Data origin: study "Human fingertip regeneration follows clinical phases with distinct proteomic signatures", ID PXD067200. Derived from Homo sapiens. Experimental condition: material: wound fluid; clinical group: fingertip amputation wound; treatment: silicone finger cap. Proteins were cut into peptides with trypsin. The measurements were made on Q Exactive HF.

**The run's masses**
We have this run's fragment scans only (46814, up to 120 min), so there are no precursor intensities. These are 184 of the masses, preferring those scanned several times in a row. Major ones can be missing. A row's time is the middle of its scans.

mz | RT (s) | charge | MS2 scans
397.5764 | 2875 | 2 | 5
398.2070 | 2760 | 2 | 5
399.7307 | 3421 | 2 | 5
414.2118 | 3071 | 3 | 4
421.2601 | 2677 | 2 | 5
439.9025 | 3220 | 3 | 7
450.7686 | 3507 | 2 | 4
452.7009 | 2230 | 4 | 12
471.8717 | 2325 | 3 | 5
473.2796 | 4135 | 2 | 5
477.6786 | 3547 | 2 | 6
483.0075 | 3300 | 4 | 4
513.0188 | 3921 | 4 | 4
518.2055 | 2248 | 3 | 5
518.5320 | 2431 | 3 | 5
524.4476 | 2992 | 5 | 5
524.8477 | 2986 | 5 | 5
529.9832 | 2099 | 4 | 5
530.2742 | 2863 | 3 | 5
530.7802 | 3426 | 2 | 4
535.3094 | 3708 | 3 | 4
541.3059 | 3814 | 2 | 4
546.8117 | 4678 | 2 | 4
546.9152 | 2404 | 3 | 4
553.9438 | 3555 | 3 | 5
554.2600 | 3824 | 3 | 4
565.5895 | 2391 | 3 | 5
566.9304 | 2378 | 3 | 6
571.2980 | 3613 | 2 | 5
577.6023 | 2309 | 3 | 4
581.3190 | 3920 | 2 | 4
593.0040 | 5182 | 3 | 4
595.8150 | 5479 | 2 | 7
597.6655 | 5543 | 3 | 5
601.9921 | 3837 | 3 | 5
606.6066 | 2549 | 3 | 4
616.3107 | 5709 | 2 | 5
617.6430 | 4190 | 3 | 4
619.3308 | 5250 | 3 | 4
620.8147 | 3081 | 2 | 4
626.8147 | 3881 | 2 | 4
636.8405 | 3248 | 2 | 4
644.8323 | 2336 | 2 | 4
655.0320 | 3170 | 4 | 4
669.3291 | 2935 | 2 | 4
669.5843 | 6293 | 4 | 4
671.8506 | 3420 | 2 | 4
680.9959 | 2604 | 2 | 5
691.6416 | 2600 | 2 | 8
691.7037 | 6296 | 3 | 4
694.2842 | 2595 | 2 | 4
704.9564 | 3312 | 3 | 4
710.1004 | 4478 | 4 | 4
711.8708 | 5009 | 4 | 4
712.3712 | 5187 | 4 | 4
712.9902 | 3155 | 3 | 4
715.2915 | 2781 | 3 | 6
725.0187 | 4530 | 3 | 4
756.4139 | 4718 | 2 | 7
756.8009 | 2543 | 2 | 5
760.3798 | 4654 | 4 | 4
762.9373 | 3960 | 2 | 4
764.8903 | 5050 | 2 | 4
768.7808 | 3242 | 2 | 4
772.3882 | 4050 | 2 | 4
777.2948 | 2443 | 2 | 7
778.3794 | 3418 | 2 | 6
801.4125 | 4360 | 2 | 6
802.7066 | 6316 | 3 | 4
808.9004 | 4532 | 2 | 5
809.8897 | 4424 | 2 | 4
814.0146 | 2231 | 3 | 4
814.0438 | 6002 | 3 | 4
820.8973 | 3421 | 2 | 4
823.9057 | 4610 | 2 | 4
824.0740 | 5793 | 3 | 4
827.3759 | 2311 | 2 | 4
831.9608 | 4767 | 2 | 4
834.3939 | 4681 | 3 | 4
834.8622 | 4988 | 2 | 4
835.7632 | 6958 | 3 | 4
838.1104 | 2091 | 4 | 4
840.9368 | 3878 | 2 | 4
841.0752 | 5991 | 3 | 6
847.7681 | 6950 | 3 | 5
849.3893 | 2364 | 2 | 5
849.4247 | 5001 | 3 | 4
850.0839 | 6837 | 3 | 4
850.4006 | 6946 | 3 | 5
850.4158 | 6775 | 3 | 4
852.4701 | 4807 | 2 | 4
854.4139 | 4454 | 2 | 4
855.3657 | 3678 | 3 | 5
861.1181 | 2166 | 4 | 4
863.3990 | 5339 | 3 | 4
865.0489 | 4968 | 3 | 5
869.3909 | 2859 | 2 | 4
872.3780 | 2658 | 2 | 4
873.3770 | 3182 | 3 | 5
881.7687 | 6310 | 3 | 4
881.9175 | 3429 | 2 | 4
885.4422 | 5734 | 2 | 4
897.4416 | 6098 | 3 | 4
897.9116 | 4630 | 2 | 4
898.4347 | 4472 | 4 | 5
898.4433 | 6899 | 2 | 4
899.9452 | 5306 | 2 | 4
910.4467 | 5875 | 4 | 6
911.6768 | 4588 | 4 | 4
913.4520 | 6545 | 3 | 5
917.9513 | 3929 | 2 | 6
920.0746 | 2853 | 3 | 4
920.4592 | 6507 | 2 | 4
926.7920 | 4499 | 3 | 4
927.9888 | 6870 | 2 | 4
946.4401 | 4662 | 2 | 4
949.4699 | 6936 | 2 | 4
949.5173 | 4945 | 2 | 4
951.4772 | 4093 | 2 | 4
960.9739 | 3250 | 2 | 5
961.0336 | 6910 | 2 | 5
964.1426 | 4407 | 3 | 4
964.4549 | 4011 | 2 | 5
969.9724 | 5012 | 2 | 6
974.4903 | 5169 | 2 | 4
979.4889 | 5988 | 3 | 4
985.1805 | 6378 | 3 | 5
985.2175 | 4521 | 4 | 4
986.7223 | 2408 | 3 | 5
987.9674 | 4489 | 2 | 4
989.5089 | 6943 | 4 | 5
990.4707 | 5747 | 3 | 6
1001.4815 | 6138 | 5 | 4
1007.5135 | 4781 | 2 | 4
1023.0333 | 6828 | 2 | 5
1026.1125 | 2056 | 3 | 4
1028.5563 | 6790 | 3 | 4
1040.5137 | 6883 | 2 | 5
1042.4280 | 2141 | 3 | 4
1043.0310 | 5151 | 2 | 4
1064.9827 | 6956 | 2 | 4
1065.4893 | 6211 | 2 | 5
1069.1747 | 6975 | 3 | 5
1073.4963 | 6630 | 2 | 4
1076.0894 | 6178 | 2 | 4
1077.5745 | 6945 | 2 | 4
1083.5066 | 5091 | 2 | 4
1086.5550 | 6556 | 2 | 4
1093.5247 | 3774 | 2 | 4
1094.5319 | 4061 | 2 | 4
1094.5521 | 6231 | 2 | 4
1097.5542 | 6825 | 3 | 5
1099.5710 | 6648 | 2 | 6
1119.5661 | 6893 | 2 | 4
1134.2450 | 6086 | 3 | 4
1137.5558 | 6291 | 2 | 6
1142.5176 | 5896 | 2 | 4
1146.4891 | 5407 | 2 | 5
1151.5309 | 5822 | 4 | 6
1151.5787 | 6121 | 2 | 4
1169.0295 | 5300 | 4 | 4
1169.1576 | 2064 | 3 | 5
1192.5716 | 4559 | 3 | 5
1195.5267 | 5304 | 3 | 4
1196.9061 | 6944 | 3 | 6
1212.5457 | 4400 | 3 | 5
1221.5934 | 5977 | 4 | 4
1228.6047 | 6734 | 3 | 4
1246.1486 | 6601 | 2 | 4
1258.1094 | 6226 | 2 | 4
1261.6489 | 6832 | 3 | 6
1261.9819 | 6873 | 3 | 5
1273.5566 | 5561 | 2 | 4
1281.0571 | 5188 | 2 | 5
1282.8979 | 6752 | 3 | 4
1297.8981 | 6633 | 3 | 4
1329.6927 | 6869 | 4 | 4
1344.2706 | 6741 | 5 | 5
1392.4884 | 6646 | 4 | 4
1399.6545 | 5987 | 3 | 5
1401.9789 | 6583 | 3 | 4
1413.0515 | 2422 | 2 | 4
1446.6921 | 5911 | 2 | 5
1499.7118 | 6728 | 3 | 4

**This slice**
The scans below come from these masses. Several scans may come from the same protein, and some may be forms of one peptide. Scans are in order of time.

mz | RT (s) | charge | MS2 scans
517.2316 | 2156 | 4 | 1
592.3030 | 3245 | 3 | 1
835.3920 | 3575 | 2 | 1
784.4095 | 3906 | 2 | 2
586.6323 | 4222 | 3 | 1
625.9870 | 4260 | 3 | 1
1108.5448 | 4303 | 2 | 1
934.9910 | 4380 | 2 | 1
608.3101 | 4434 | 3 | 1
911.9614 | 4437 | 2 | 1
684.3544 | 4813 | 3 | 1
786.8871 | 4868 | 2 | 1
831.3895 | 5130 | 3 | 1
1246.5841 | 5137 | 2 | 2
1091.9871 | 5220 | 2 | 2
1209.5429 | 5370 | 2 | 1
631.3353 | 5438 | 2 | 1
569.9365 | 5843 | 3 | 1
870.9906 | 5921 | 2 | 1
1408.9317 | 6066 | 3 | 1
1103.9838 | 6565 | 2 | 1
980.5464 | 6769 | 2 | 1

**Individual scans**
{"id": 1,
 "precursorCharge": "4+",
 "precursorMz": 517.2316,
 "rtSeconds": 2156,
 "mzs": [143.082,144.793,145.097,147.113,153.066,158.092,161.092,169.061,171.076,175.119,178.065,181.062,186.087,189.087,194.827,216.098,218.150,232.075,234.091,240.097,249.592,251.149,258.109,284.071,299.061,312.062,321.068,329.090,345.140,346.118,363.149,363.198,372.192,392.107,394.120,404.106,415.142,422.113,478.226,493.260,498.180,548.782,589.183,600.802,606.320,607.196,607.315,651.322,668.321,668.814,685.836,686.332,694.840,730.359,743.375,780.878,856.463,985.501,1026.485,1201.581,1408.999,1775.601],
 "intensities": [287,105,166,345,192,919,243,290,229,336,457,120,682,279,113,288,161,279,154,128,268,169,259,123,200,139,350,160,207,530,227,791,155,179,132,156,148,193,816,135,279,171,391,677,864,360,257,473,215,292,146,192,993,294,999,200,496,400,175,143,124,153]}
Explained peaks: 743.375 y6, 694.840 y12 2+, 158.092 a2, 606.320 y5, 478.226 y4, 363.198 y3, 186.087 b2, 600.802 y10 2+, 346.118 b3, 856.463 y7, 651.322 y11 2+, 985.501 y8, 589.183 b5-H2O, 607.196 b5, 321.068 internal-C[Carbamidomethyl]C[Carbamidomethyl], 175.119 y1, 730.359 y13 2+, 169.061 b2-NH3, 216.098 internal-SQ, 189.087 internal-ST, 232.075 internal-AC[Carbamidomethyl], 258.109 internal-QE, 161.092 internal-ST-CO, 171.076 internal-ST-H2O, 345.140 internal-SQE, 780.878 y14 2+, 422.113 internal-C[Carbamidomethyl]C[Carbamidomethyl]T, 686.332 y12-NH3 2+, 392.107 internal-AC[Carbamidomethyl]C[Carbamidomethyl], 251.149 internal-LH, 329.090 b3-NH3, 404.106 internal-C[Carbamidomethyl]C[Carbamidomethyl]T-H2O, 372.192 y6 2+, 685.836 y12-H2O 2+, 493.260 y8 2+, 240.097 internal-QE-H2O
Peptide call: NAC[Carbamidomethyl]C[Carbamidomethyl]TASTSQELHKDTSR (prob. 99%)
Protein: Folate receptor gamma (FOLR3, P41439) (or a close relative)

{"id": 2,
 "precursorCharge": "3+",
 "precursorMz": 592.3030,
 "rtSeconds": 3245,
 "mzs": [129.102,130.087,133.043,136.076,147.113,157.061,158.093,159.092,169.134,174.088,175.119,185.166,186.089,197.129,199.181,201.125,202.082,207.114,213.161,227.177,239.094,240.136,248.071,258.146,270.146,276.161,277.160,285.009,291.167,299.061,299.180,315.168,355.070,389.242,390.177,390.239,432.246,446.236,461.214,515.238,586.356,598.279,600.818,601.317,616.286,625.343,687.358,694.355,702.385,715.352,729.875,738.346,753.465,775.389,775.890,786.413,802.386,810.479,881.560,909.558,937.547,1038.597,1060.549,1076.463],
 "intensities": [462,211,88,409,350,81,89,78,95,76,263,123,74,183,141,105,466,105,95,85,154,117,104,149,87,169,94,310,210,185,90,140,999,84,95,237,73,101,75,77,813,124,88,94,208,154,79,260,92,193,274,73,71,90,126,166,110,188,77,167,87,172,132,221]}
Explained peaks: 586.356 y6, 129.102 y1-H2O, 147.113 y1, 390.239 y4, 1076.463 b9, 130.087 y1-NH3, 291.167 y3, 616.286 b5, 715.352 b6, 1060.549 y10, 598.279 b5-H2O, 802.386 b7, 133.043 imm. C(cam), 687.358 a6, 515.238 b4
Peptide call: RTPC[Carbamidomethyl]TVSC[Carbamidomethyl]NIPVVSGK (prob. 99%)
Protein: Fibrinogen beta chain (FGB, P02675)

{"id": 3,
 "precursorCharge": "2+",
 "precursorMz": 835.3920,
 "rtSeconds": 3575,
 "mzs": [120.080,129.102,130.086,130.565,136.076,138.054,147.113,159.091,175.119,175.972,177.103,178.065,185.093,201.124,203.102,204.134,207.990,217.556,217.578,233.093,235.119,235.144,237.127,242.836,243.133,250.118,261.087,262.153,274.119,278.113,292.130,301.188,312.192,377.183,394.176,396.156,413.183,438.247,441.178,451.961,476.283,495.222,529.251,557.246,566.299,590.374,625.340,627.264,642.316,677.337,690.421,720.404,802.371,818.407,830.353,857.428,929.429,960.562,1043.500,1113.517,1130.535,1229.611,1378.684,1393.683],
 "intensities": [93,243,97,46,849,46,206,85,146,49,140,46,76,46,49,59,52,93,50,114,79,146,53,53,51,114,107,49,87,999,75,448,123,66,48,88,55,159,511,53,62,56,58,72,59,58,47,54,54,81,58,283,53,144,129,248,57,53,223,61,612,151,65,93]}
Explained peaks: 278.113 b2, 136.076 imm. Y, 1130.535 y9, 441.178 b3, 301.188 y3, 857.428 y7, 129.102 y1-H2O, 1043.500 y8, 147.113 y1, 438.247 y4, 1229.611 y10, 250.118 a2, 261.087 b2-NH3, 130.086 y1-NH3, 274.119 internal-SW, 159.091 imm. W, 677.337 y6-NH3, 235.119 internal-HP, 292.130 internal-YQ, 557.246 internal-YQQH, 377.183 internal-NYV, 1113.517 y9-NH3, 566.299 y5, 204.134 y2, 413.183 a3
Peptide call: YNYVSWYQQHPGK (prob. 99%)
Protein: Immunoglobulin lambda variable 2-11 (IGLV2-11, P01706) (or a close relative)

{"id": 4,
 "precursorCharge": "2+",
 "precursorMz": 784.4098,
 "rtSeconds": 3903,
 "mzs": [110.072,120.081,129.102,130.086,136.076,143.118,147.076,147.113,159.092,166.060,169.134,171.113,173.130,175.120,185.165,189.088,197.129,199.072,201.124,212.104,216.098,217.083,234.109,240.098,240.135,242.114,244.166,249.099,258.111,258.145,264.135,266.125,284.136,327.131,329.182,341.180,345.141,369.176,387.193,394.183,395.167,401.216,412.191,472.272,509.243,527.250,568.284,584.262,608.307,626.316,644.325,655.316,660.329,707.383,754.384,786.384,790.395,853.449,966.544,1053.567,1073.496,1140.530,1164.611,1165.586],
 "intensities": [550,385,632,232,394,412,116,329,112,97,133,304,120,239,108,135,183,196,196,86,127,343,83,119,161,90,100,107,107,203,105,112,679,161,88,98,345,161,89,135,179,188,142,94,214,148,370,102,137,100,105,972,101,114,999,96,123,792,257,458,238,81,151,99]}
Explained peaks: 754.384 y7, 655.316 y6, 853.449 y8, 284.136 y2, 110.072 imm. H, 1053.567 y10, 143.118 a2, 568.284 y5, 345.141 internal-SEQ, 217.083 internal-SE, 171.113 b2, 966.544 y9, 258.145 b3, 201.124 internal-IS, 199.072 internal-SE-H2O, 395.167 y3-NH3, 240.135 b3-H2O, 327.131 internal-SEQ-H2O, 369.176 b4-H2O, 1164.611 y11-NH3, 412.191 y3, 394.183 y3-H2O, 189.088 internal-SE-CO, 216.098 internal-QS, 173.130 internal-IS-CO, 147.076 y1, 266.125 y2-H2O, 584.262 b6-H2O, 329.182 internal-QSL
Peptide call: GISEQSLVVSGVQHQ (prob. 99%)
Protein: Alpha-2-antiplasmin (SERPINF2, P08697)

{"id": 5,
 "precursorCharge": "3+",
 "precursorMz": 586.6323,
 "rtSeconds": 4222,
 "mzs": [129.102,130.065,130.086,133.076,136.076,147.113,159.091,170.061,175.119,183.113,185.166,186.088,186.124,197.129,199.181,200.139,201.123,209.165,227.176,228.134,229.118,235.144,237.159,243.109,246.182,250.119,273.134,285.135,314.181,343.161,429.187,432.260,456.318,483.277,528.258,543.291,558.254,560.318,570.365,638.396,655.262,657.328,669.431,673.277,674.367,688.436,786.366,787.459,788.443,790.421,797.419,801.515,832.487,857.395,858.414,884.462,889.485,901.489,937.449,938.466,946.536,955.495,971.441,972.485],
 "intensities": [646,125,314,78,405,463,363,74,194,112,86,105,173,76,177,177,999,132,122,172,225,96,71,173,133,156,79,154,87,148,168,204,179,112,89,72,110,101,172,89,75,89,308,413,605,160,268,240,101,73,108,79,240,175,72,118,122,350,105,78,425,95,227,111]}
Explained peaks: 129.102 y1-H2O, 674.367 y5, 147.113 y1, 673.277 b6, 159.091 imm. W, 901.489 y7, 130.086 y1-NH3, 786.366 b7, 971.441 b9, 432.260 y3, 857.395 b8, 186.124 b2, 429.187 internal-NQW, 246.182 y2, 884.462 y7-NH3, 558.254 b5, 560.318 y4, 955.495 y8-NH3, 657.328 y5-NH3, 528.258 internal-NQWV, 314.181 b3, 655.262 b6-H2O, 543.291 y4-NH3
Peptide call: GKQEDDLANINQWVK (prob. 99%)
Protein: Alpha-2-antiplasmin (SERPINF2, P08697)

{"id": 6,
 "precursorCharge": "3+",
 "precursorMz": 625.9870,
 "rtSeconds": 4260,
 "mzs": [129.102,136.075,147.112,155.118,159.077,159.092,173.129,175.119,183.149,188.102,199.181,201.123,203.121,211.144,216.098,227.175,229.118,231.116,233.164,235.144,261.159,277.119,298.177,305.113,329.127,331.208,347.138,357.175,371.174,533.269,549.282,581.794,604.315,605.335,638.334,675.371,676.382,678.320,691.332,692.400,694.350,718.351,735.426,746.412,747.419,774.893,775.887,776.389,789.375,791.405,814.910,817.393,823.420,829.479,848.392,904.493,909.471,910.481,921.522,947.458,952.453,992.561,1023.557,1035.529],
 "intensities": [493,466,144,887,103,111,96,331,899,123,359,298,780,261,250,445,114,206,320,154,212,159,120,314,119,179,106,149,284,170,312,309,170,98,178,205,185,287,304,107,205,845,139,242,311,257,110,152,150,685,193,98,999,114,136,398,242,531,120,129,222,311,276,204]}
Explained peaks: no assignments
Peptide call: unidentified

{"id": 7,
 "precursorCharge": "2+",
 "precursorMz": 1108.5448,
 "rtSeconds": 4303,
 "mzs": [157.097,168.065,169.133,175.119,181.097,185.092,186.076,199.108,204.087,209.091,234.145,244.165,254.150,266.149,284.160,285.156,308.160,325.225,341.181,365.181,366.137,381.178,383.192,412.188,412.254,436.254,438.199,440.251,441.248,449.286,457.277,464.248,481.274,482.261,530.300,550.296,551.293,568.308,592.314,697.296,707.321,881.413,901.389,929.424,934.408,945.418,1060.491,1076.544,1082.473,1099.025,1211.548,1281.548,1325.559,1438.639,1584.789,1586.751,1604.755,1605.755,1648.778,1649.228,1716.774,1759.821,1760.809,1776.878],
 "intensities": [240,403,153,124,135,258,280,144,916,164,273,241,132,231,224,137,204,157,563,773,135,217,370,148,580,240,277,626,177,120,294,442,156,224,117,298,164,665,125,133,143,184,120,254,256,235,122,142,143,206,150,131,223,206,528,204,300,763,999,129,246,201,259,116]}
Explained peaks: 1648.778 y14, 568.308 b6, 440.251 b5, 412.254 a5, 341.181 b4, 1584.789 y14-CH4SO, 550.296 b6-H2O, 438.199 y4, 234.145 y2, 1760.809 y15-NH3 13C, 185.092 b2, 157.097 a2, 945.418 y8, 266.149 b3-H2O, 284.160 b3, 1325.559 y11, 381.178 y3, 1438.639 y12, 1759.821 y15-NH3, 881.413 y8-CH4SO, 481.274 internal-PVGVQ, 1082.473 y9, 1076.544 p-CH4SO 2+, 285.156 internal-GVQ, 697.296 y6, 254.150 internal-PVG
Peptide call: SPVGVQPILNEHTFC[Carbamidomethyl]VGM[Oxidation]SK (prob. 99%)
Protein: Haptoglobin-related protein (HPR, P00739)

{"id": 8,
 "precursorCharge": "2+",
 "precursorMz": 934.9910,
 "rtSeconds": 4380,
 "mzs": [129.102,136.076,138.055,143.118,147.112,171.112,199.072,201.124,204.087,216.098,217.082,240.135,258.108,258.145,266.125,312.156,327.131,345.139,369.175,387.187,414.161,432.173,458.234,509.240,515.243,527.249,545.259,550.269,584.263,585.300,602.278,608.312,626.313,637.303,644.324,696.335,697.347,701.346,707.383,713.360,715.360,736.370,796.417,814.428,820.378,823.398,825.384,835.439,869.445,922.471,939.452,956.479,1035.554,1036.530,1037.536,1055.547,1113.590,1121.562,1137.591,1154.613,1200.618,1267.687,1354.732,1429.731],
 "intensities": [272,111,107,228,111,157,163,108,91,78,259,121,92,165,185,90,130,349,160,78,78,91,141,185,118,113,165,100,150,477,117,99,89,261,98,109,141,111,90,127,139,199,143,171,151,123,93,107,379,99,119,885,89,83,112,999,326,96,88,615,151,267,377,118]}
Relative to scan 4, the neutral mass is about 301.16 Da heavier. Recurring here: scan 4's b2 and b3. Moved by the same mass: that scan's y2 to 585.300 (y5 here), y3 to 713.360 (y6 here), y5 to 869.445 (y8 here), y6 to 956.479 (y9 here), y7 to 1055.547 (y10 here).
Explained peaks: 1055.547 y10, 956.479 y9, 1154.613 y11, 585.300 y5, 869.445 y8, 1354.732 y13, 345.139 internal-SEQ, 1267.687 y12, 217.082 internal-SE, 143.118 a2, 266.125 internal-QH, 814.428 b8, 258.145 b3, 199.072 internal-SE-H2O, 369.175 b4-H2O, 171.112 b2, 584.263 b6-H2O, 796.417 b8-H2O, 697.347 b7-H2O, 715.360 b7, 327.131 internal-SEQ-H2O, 713.360 y6, 240.135 b3-H2O, 939.452 y9-NH3, 515.243 b5, 602.278 b6, 1037.536 y10-H2O, 696.335 y6-NH3, 201.124 internal-IS, 258.108 internal-EQ, 432.173 internal-SEQS, 1137.591 y11-NH3, 216.098 internal-QS, 387.187 b4
Peptide call: GISEQSLVVSGVQHQSTL (prob. 99%)
Protein: Alpha-2-antiplasmin (SERPINF2, P08697)

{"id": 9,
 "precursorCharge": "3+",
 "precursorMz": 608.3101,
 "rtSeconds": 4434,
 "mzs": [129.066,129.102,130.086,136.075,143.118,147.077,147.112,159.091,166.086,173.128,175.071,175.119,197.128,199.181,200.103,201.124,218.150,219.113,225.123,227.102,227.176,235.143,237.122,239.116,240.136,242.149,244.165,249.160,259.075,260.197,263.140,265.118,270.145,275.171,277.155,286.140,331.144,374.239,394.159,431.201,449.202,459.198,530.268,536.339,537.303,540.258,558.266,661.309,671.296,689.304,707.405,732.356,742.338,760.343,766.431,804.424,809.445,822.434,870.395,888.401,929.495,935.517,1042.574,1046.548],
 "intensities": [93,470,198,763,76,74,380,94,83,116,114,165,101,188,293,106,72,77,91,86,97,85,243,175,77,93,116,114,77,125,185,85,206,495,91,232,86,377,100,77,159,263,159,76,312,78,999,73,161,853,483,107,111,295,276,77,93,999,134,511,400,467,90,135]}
Explained peaks: 558.266 b5, 822.434 y8, 689.304 b6, 136.075 imm. Y, 888.401 b8, 275.171 y3, 707.405 y7, 129.102 y1-H2O, 935.517 y9, 147.112 y1, 374.239 y4, 537.303 y5, 760.343 b7, 200.103 internal-AQ, 459.198 b4, 286.140 internal-IDG, 130.086 y1-NH3, 263.140 internal-YV, 239.116 b2, 671.296 b6-H2O, 449.202 internal-DGLY, 530.268 a5, 1046.548 y10-NH3, 870.395 b8-H2O, 249.160 internal-LY-CO, 742.338 b7-H2O, 201.124 y2-NH3, 242.149 internal-QI, 129.066 internal-GA, 277.155 internal-LY, 331.144 internal-MAQ, 235.143 internal-YV-CO, 540.258 b5-H2O, 431.201 a4, 804.424 y8-H2O, 661.309 a6, 218.150 y2
Peptide call: HTGYVMAQIDGLYVGAK (prob. 99%)
Protein: Phospholipase B-like 1 (PLBD1, Q6P4A8)

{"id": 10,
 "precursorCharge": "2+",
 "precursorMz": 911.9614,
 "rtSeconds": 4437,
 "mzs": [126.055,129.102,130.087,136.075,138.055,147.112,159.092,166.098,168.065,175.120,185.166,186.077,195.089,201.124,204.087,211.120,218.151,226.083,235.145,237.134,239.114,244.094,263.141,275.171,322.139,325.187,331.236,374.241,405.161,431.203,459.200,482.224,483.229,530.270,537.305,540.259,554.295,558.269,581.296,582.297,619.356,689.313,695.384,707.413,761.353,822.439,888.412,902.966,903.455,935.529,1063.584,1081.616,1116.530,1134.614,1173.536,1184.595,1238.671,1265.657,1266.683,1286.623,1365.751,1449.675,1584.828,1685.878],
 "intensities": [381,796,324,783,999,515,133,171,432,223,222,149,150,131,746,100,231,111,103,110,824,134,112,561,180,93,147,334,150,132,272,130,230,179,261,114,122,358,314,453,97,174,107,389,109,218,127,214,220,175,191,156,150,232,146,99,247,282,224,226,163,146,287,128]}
Same neutral mass as scan 9, in a different charge state and at about the same time. Shared peaks include scan 9's y1, y2, y3, y4, y5, y7, y8 and y9.
Explained peaks: 239.114 b2, 129.102 y1-H2O, 136.075 imm. Y, 275.171 y3, 147.112 y1, 707.413 y7, 558.269 b5, 374.241 y4, 130.087 y1-NH3, 1584.828 y15, 1265.657 y12, 459.200 b4, 537.305 y5, 1134.614 y11, 218.151 y2, 1286.623 b12, 903.455 p-NH3 2+, 822.439 y8, 902.966 p-H2O 2+, 1063.584 y10, 322.139 internal-TGY, 935.529 y9, 689.313 b6, 1116.530 b10, 1173.536 b11, 1449.675 b13, 431.203 a4, 201.124 y2-NH3, 1685.878 y16, 888.412 b8, 540.259 b5-H2O, 263.141 internal-YV, 235.145 internal-YV-CO, 211.120 a2
Peptide call: HTGYVMAQIDGLYVGAK (prob. 99%)
Protein: Phospholipase B-like 1 (PLBD1, Q6P4A8)

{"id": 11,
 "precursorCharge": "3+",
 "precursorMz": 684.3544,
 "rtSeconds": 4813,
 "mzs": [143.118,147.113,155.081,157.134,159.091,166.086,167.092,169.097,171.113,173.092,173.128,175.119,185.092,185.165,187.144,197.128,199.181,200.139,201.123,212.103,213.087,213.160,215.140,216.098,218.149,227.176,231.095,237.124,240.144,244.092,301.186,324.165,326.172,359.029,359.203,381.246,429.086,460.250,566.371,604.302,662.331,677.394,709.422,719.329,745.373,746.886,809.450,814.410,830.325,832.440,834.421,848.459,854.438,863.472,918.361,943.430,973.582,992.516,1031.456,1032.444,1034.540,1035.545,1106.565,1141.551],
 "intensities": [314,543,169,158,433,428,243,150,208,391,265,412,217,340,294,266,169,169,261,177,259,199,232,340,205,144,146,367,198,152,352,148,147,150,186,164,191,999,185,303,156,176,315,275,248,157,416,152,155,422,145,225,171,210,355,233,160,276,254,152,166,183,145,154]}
Explained peaks: 147.113 y1, 159.091 imm. W, 992.516 y8, 201.123 y2-NH3, 213.087 b2-H2O, 863.472 y7, 218.149 y2, 677.394 y6, 854.438 y15 2+, 200.139 y2-H2O, 746.886 y13 2+, 326.172 b3-H2O, 231.095 b2
Peptide call: ETITNAETAKEWFLQAAK (prob. 90%)
Protein: Glucose-6-phosphate isomerase (GPI, P06744)

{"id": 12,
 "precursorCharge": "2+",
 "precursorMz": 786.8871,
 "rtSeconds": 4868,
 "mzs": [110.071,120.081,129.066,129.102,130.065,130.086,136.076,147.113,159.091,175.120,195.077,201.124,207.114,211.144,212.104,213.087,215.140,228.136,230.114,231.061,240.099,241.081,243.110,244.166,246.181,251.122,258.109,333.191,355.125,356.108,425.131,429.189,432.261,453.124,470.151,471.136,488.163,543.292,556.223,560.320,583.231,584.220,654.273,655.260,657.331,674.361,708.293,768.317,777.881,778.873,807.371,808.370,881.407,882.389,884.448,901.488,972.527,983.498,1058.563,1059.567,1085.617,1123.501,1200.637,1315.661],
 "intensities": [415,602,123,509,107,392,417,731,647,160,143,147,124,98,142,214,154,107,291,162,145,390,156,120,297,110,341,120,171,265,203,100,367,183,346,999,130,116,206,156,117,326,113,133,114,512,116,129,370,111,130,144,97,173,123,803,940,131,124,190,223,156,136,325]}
Compared with scan 5, this peptide measures about 185.12 Da lighter. The peaks in common include that scan's y1, y2, y3, y4, y5 and y7. Moved by the same mass: scan 5's b6 to 488.163 (b4 here).
Explained peaks: 471.136 b4-NH3, 972.527 y8, 901.488 y7, 147.113 y1, 159.091 imm. W, 674.361 y5, 129.102 y1-H2O, 130.086 y1-NH3, 241.081 b2-NH3, 777.881 p-H2O 2+, 432.261 y3, 470.151 b4-H2O, 258.109 b2, 584.220 b5-NH3, 1315.661 y11, 246.181 y2, 230.114 a2, 356.108 b3-NH3, 1085.617 y9, 882.389 b8-NH3, 355.125 b3-H2O, 231.061 internal-DD, 1123.501 b10-H2O, 560.320 y4, 243.110 internal-NQ, 240.099 b2-H2O, 1200.637 y10, 655.260 b6-NH3, 488.163 b4, 768.317 b7-H2O, 583.231 b5-H2O, 543.292 y4-NH3, 657.331 y5-NH3, 654.273 b6-H2O, 228.136 internal-NI, 429.189 internal-NQW, 881.407 b8-H2O
Peptide call: QEDDLANINQWVK (prob. 99%)
Protein: Alpha-2-antiplasmin (SERPINF2, P08697)

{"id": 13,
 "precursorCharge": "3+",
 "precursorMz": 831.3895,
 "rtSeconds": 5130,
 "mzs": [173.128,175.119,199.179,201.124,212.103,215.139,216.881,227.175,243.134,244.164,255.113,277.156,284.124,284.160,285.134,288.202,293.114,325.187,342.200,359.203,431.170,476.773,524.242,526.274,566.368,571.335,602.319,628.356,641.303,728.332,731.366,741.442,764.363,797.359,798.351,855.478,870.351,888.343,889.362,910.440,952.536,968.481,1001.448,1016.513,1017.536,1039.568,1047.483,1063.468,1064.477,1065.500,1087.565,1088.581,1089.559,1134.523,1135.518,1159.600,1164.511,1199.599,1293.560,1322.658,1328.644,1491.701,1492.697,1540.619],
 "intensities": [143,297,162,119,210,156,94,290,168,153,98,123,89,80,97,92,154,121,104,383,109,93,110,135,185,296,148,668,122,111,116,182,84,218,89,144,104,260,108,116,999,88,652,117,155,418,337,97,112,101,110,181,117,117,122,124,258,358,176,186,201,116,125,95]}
Explained peaks: 952.536 y8, 628.356 y5, 1001.448 b8, 1039.568 y9, 1199.599 y10, 175.119 y1, 571.335 y4, 1164.511 b9, 212.103 internal-PN, 1328.644 y11, 741.442 y6, 1293.560 b10, 293.114 internal-YE, 855.478 y7, 526.274 b4, 1492.697 y12 13C, 277.156 internal-LY, 641.303 b5, 325.187 internal-PNL, 1491.701 y12, 728.332 b6, 870.351 b7-H2O, 285.134 b2, 1540.619 b12, 476.773 y8 2+, 288.202 y2
Peptide call: HFIQDSC[Carbamidomethyl]LYEC[Carbamidomethyl]SPNLGPWIR (prob. 99%)
Protein: Folate receptor gamma (FOLR3, P41439)

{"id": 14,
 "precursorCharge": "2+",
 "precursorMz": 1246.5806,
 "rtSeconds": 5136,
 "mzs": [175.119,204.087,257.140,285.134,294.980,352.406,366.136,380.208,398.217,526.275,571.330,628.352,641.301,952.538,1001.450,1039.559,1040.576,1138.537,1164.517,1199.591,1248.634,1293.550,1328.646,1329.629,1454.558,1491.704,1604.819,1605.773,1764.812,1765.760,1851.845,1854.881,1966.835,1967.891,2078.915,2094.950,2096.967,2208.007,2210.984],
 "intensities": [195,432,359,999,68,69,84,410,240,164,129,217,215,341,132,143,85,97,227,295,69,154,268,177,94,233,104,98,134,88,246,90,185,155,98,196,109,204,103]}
The same neutral mass as scan 13, in a different charge state and at about the same time. Shared peaks include that scan's y1, y4, y5, y8, y9, y10, y11 and y12.
Explained peaks: 285.134 b2, 380.208 b3-H2O, 257.140 a2, 952.538 y8, 1199.591 y10, 1328.646 y11, 1851.845 y15, 398.217 b3, 1491.704 y12, 1164.517 b9, 628.352 y5, 641.301 b5, 2208.007 y18, 2094.950 y17, 175.119 y1, 526.275 b4, 1293.550 b10, 1039.559 y9, 1764.812 y14, 1001.450 b8, 571.330 y4
Peptide call: HFIQDSC[Carbamidomethyl]LYEC[Carbamidomethyl]SPNLGPWIR (prob. 99%)
Protein: Folate receptor gamma (FOLR3, P41439)

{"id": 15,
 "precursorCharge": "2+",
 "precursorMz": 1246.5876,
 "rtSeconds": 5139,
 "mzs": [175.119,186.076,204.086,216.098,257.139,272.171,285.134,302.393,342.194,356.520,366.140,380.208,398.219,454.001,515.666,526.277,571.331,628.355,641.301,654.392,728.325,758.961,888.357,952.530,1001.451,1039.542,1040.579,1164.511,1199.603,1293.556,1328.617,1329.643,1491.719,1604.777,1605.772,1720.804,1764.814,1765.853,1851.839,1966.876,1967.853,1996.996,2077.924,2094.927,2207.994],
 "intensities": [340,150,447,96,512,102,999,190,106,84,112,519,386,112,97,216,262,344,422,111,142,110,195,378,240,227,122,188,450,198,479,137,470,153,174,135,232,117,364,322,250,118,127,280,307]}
Same neutral mass as scan 13, at another charge and at about the same time. Recurring here: that scan's b10, y1, y4, y5, y8, y10, y11 and y12.
Explained peaks: 285.134 b2, 380.208 b3-H2O, 257.139 a2, 1328.617 y11, 1491.719 y12, 1199.603 y10, 641.301 b5, 398.219 b3, 952.530 y8, 1851.839 y15, 628.355 y5, 175.119 y1, 1966.876 y16, 2207.994 y18, 2094.927 y17, 571.331 y4, 1001.451 b8, 1764.814 y14, 526.277 b4, 1293.556 b10, 888.357 b7, 1164.511 b9, 1605.772 y13 13C, 1604.777 y13, 728.325 b6, 2077.924 y17-NH3
Peptide call: HFIQDSC[Carbamidomethyl]LYEC[Carbamidomethyl]SPNLGPWIR (prob. 90%)
Protein: Folate receptor gamma (FOLR3, P41439)

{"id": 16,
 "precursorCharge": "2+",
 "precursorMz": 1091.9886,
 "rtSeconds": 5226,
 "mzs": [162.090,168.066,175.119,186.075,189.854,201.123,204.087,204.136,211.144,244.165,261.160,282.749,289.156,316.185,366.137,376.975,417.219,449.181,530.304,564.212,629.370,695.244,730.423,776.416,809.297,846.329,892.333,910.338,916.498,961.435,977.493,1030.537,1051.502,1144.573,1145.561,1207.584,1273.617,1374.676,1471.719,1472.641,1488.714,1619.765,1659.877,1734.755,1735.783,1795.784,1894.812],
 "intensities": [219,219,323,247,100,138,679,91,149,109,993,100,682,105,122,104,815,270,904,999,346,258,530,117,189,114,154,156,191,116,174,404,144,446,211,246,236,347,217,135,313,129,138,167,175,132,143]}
Explained peaks: 564.212 b4, 261.160 a2, 530.304 y4, 417.219 y3, 289.156 b2, 730.423 y6, 1144.573 y10, 1030.537 y9, 1374.676 y12, 629.370 y5, 175.119 y1, 1488.714 y13, 449.181 b3, 695.244 b5, 1273.617 y11, 1471.719 y13-NH3, 916.498 y7, 809.297 b6, 1734.755 y15, 910.338 b7, 892.333 b7-H2O, 1894.812 b16, 201.123 internal-TV, 1619.765 y14
Peptide call: [Delta:H(2)C(2)]-VYC[Carbamidomethyl]DMNTENGGWTVIQNR (prob. 90%)
Protein: Fibrinogen beta chain (FGB, P02675)

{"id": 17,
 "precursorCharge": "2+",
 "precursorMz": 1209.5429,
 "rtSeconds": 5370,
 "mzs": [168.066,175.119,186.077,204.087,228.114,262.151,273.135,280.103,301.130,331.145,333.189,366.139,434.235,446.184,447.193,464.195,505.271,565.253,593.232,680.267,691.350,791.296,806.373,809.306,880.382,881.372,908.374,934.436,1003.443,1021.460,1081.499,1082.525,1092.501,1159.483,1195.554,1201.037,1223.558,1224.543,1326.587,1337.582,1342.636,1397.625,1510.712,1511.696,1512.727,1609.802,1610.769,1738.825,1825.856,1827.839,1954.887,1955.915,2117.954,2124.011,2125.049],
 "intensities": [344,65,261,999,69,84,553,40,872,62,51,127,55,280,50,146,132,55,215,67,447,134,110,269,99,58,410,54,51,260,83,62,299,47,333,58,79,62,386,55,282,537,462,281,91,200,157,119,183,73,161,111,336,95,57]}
Explained peaks: 301.130 b2, 273.135 a2, 1397.625 y12, 1510.712 y13, 691.350 y6, 908.374 b7, 1326.587 y11, 2117.954 y18, 1195.554 y10, 1092.501 b9, 446.184 b3-H2O, 809.306 b6, 1021.460 b8, 593.232 b4, 1609.802 y14, 1825.856 y16, 1954.887 y17, 464.195 b3, 791.296 b6-H2O, 505.271 y5, 1738.825 y15, 806.373 y7, 880.382 a7, 262.151 y2, 1081.499 y9, 1223.558 b10, 680.267 b5, 175.119 y1, 1201.037 p-NH3 2+, 434.235 y4, 1337.582 b11, 934.436 y8, 333.189 y3, 1003.443 b8-H2O
Peptide call: HYYESEVLAMNFQDWATASR (prob. 99%)
Protein: Corticosteroid-binding globulin (SERPINA6, P08185)

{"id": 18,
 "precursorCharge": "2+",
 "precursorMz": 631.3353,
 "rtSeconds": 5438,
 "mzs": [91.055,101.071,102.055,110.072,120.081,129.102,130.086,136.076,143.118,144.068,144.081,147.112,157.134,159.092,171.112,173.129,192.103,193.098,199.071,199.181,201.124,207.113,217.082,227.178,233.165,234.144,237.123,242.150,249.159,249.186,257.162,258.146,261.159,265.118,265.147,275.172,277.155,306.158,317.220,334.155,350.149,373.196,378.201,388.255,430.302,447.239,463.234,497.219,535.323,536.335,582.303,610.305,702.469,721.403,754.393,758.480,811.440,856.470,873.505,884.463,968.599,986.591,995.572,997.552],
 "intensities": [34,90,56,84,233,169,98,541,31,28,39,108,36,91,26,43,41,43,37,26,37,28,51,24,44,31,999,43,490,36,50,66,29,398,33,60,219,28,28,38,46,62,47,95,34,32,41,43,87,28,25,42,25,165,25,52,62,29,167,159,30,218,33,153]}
Explained peaks: 237.123 a2, 136.076 imm. Y, 249.159 internal-YL-CO, 265.118 b2, 120.081 imm. F, 277.155 internal-YL, 129.102 y1-H2O, 721.403 y5, 884.463 y6, 997.552 y7, 147.112 y1, 130.086 y1-NH3, 388.255 y3, 159.092 imm. W, 101.071 imm. Q, 535.323 y4, 258.146 y2-NH3, 275.172 y2, 257.162 y2-H2O, 378.201 b3, 350.149 internal-YW, 233.165 internal-FL-CO, 497.219 internal-YWF, 242.150 internal-LQ, 610.305 internal-LYWF, 463.234 internal-LYW, 334.155 internal-WF, 447.239 internal-WFL, 261.159 internal-FL, 306.158 internal-WF-CO
Peptide call: TYLYWFLQK (prob. 99%)
Protein: Immunoglobulin kappa variable 2D-26 (IGKV2D-26, A0A0A0MRZ7)

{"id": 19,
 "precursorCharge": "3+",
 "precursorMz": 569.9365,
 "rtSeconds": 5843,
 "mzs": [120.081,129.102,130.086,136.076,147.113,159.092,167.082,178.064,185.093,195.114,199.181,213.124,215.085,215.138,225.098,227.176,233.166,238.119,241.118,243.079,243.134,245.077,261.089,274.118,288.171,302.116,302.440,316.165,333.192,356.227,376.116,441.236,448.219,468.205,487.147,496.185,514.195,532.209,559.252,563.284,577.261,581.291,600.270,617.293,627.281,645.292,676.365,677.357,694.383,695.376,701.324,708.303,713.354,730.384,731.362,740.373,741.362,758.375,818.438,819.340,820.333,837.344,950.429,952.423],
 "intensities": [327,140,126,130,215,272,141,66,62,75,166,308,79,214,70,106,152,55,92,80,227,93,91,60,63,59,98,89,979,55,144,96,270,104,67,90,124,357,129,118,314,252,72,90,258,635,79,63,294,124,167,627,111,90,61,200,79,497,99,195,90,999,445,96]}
Explained peaks: 837.344 y6, 333.192 y2, 645.292 b6, 708.303 y5, 758.375 b7, 950.429 y7, 532.209 b5, 577.261 y4, 159.092 imm. W, 448.219 y3, 627.281 b6-H2O, 581.291 b6-CH4SO, 243.134 internal-EL, 147.113 y1, 215.138 internal-EL-CO, 819.340 y6-H2O, 199.181 internal-LL-CO, 376.116 internal-MED, 129.102 y1-H2O, 559.252 y4-H2O, 130.086 y1-NH3, 514.195 b5-H2O, 227.176 internal-LL, 468.205 b5-CH4SO, 441.236 internal-PTEL, 245.077 internal-ED, 261.089 internal-EM, 730.384 a7, 617.293 a6, 316.165 y2-NH3, 243.079 internal-EM-H2O, 302.116 b3, 238.119 b3-CH4SO
Peptide call: M[Oxidation]GPTELLIEMEDWK (prob. 99%)
Protein: Fibrinogen beta chain (FGB, P02675)

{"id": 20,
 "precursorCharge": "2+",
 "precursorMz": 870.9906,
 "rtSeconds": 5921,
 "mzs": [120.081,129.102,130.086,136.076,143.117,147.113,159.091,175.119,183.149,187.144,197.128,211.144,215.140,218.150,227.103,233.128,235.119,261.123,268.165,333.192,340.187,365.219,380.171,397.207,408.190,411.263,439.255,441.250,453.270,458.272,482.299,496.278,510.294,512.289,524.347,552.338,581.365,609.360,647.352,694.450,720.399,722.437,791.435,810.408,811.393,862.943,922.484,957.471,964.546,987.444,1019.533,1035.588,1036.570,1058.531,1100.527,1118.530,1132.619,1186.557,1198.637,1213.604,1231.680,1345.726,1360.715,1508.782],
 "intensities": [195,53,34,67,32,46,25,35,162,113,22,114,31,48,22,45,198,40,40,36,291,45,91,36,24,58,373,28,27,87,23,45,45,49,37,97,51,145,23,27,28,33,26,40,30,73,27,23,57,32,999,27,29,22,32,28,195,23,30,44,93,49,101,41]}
Explained peaks: 1019.533 y9, 439.255 internal-PIEV, 340.187 internal-PIE, 1132.619 y10, 609.360 b6, 1360.715 y12, 552.338 internal-PIEVI, 1231.680 y11, 458.272 y4, 136.076 imm. Y, 581.365 a6, 510.294 b5, 268.165 b3, 175.119 y1, 722.437 b7, 143.117 a2, 720.399 y6, 441.250 y4-NH3, 694.450 a7, 922.484 y8, 453.270 internal-IPIE, 791.435 y7, 482.299 a5
Peptide call: GIPIEVIPMAYVPVSR (prob. 99%)
Protein: Ribose-5-phosphate isomerase (RPIA, P49247)
Probably co-isolated: HPYFYAPELLFFAK [z=2] - 147.113 y1, 218.150 y2, 235.119 b2, 365.219 y3, 512.289 y4, 964.546 y8, 1035.588 y9, 1118.530 b9, 1345.726 y11, 1508.782 y12

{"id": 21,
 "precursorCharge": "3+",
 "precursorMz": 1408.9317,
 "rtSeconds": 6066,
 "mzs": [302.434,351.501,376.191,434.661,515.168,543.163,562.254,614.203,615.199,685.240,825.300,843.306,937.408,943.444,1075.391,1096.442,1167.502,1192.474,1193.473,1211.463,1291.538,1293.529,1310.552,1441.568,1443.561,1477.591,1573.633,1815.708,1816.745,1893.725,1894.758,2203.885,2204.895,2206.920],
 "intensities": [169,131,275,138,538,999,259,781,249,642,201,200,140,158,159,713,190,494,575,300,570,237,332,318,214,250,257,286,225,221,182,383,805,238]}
Explained peaks: 543.163 b4, 2204.895 y19 13C, 614.203 b5, 1096.442 y10, 685.240 b6, 1193.473 y11-H2O, 1291.538 b12, 515.168 a4, 1192.474 b11, 2203.885 y19, 1310.552 y12, 1441.568 y13, 1211.463 y11, 1815.708 y16, 376.191 y4, 562.254 y6, 1477.591 b14, 1293.529 y12-NH3, 1893.725 b17, 825.300 b8-H2O, 843.306 b8, 1075.391 b10-H2O
Peptide call: C[Pyro-carbamidomethyl]FDHAAGTSYVVGETWEKPYQGWMMVDC[Carbamidomethyl]TC[Carbamidomethyl]LGEGSGR (prob. 35%); or none of these (prob. 65%)
Protein: Fibronectin (FN1, P02751), if the peptide is right

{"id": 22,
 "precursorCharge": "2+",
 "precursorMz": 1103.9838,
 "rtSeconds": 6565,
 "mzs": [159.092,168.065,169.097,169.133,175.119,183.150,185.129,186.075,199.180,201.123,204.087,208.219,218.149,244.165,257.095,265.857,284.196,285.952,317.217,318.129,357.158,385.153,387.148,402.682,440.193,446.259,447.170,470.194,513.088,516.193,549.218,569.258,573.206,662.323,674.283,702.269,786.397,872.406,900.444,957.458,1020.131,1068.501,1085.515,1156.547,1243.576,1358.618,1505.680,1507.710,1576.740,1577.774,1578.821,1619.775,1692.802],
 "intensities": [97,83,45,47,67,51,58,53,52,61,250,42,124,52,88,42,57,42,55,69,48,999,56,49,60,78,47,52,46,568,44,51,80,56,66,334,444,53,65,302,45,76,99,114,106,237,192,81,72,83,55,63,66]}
Explained peaks: 385.153 b3, 516.193 b4, 786.397 y7, 702.269 b5, 957.458 y9, 1358.618 y13, 1505.680 y14, 218.149 y2, 1156.547 y11, 1243.576 y12, 1085.515 y10, 159.092 imm. W, 257.095 b2, 446.259 y4, 1068.501 y10-NH3, 318.129 internal-MW, 900.444 y8, 201.123 y2-NH3, 317.217 y3, 569.258 internal-PNEEV, 357.158 a3
Peptide call: C[Pyro-carbamidomethyl]IQMWFDSAQGNPNEEVAK (prob. 75%); or none of these (prob. 25%)
Protein: Folate receptor gamma (FOLR3, P41439), if the peptide is right

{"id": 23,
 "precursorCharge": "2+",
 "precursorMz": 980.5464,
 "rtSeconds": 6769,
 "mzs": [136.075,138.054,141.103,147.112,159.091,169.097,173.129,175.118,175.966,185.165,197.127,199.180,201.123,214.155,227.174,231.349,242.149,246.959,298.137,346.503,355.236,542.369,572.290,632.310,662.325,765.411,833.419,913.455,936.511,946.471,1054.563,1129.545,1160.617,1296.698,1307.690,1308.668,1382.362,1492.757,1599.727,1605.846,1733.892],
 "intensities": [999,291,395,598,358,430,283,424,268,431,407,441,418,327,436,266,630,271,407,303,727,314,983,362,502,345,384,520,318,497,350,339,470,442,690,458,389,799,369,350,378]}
Explained peaks: 572.290 y4, 1492.757 y12, 355.236 b3, 1307.690 y10, 242.149 b2, 946.471 y7, 1160.617 y9, 175.118 y1, 833.419 y6, 159.091 imm. W, 1605.846 y13, 214.155 a2
Peptide call: QLLLGQFTLLFNPWNR (prob. 99%)
Protein: Protein 4.2 (EPB42, P16452)

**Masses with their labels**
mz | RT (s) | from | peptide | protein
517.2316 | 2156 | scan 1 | NAC[Carbamidomethyl]C[Carbamidomethyl]TASTSQELHKDTSR | FOLR3 (or a close relative)
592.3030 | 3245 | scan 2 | RTPC[Carbamidomethyl]TVSC[Carbamidomethyl]NIPVVSGK | FGB
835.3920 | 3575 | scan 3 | YNYVSWYQQHPGK | IGLV2-11 (or a close relative)
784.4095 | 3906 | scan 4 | GISEQSLVVSGVQHQ | SERPINF2
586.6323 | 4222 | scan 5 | GKQEDDLANINQWVK | SERPINF2
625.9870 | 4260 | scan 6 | unlabelled | -
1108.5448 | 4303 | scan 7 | SPVGVQPILNEHTFC[Carbamidomethyl]VGM[Oxidation]SK | HPR
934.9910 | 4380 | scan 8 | GISEQSLVVSGVQHQSTL | SERPINF2
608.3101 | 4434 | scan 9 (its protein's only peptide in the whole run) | HTGYVMAQIDGLYVGAK | PLBD1 (rests on one peptide)
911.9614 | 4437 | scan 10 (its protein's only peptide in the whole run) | HTGYVMAQIDGLYVGAK | PLBD1 (rests on one peptide)
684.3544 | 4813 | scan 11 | ETITNAETAKEWFLQAAK | GPI
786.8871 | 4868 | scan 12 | QEDDLANINQWVK | SERPINF2
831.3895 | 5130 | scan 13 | HFIQDSC[Carbamidomethyl]LYEC[Carbamidomethyl]SPNLGPWIR | FOLR3
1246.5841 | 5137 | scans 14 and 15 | HFIQDSC[Carbamidomethyl]LYEC[Carbamidomethyl]SPNLGPWIR | FOLR3
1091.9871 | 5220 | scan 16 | [Delta:H(2)C(2)]-VYC[Carbamidomethyl]DMNTENGGWTVIQNR | FGB
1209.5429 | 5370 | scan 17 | HYYESEVLAMNFQDWATASR | SERPINA6
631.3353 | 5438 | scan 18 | TYLYWFLQK | IGKV2D-26
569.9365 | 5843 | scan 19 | M[Oxidation]GPTELLIEMEDWK | FGB
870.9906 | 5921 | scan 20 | GIPIEVIPMAYVPVSR | RPIA
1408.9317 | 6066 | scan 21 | C[Pyro-carbamidomethyl]FDHAAGTSYVVGETWEKPYQGWMMVDC[Carbamidomethyl]TC[Carbamidomethyl]LGEGSGR (only a guess) | FN1, if the peptide is right
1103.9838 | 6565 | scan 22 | C[Pyro-carbamidomethyl]IQMWFDSAQGNPNEEVAK (uncertain) | FOLR3, if the peptide is right
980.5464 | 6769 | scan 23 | QLLLGQFTLLFNPWNR | EPB42

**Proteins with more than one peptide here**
- Scans 1, 13, 14 and 15: 2 peptides of Folate receptor gamma (FOLR3, P41439). These scans cover residues 63-80 and 99-118 of its 245 residues. 1 of the peptides could also come from a close relative. Scan 22 may belong here too.
- Scans 2, 16 and 19: 3 peptides of Fibrinogen beta chain (FGB, P02675). These scans cover residues 224-239, 268-285 and 335-348 of its 491 residues.
- Scans 4, 5, 8 and 12: 4 peptides of Alpha-2-antiplasmin (SERPINF2, P08697). These scans cover residues 195-209 and 367-384 of its 491 residues.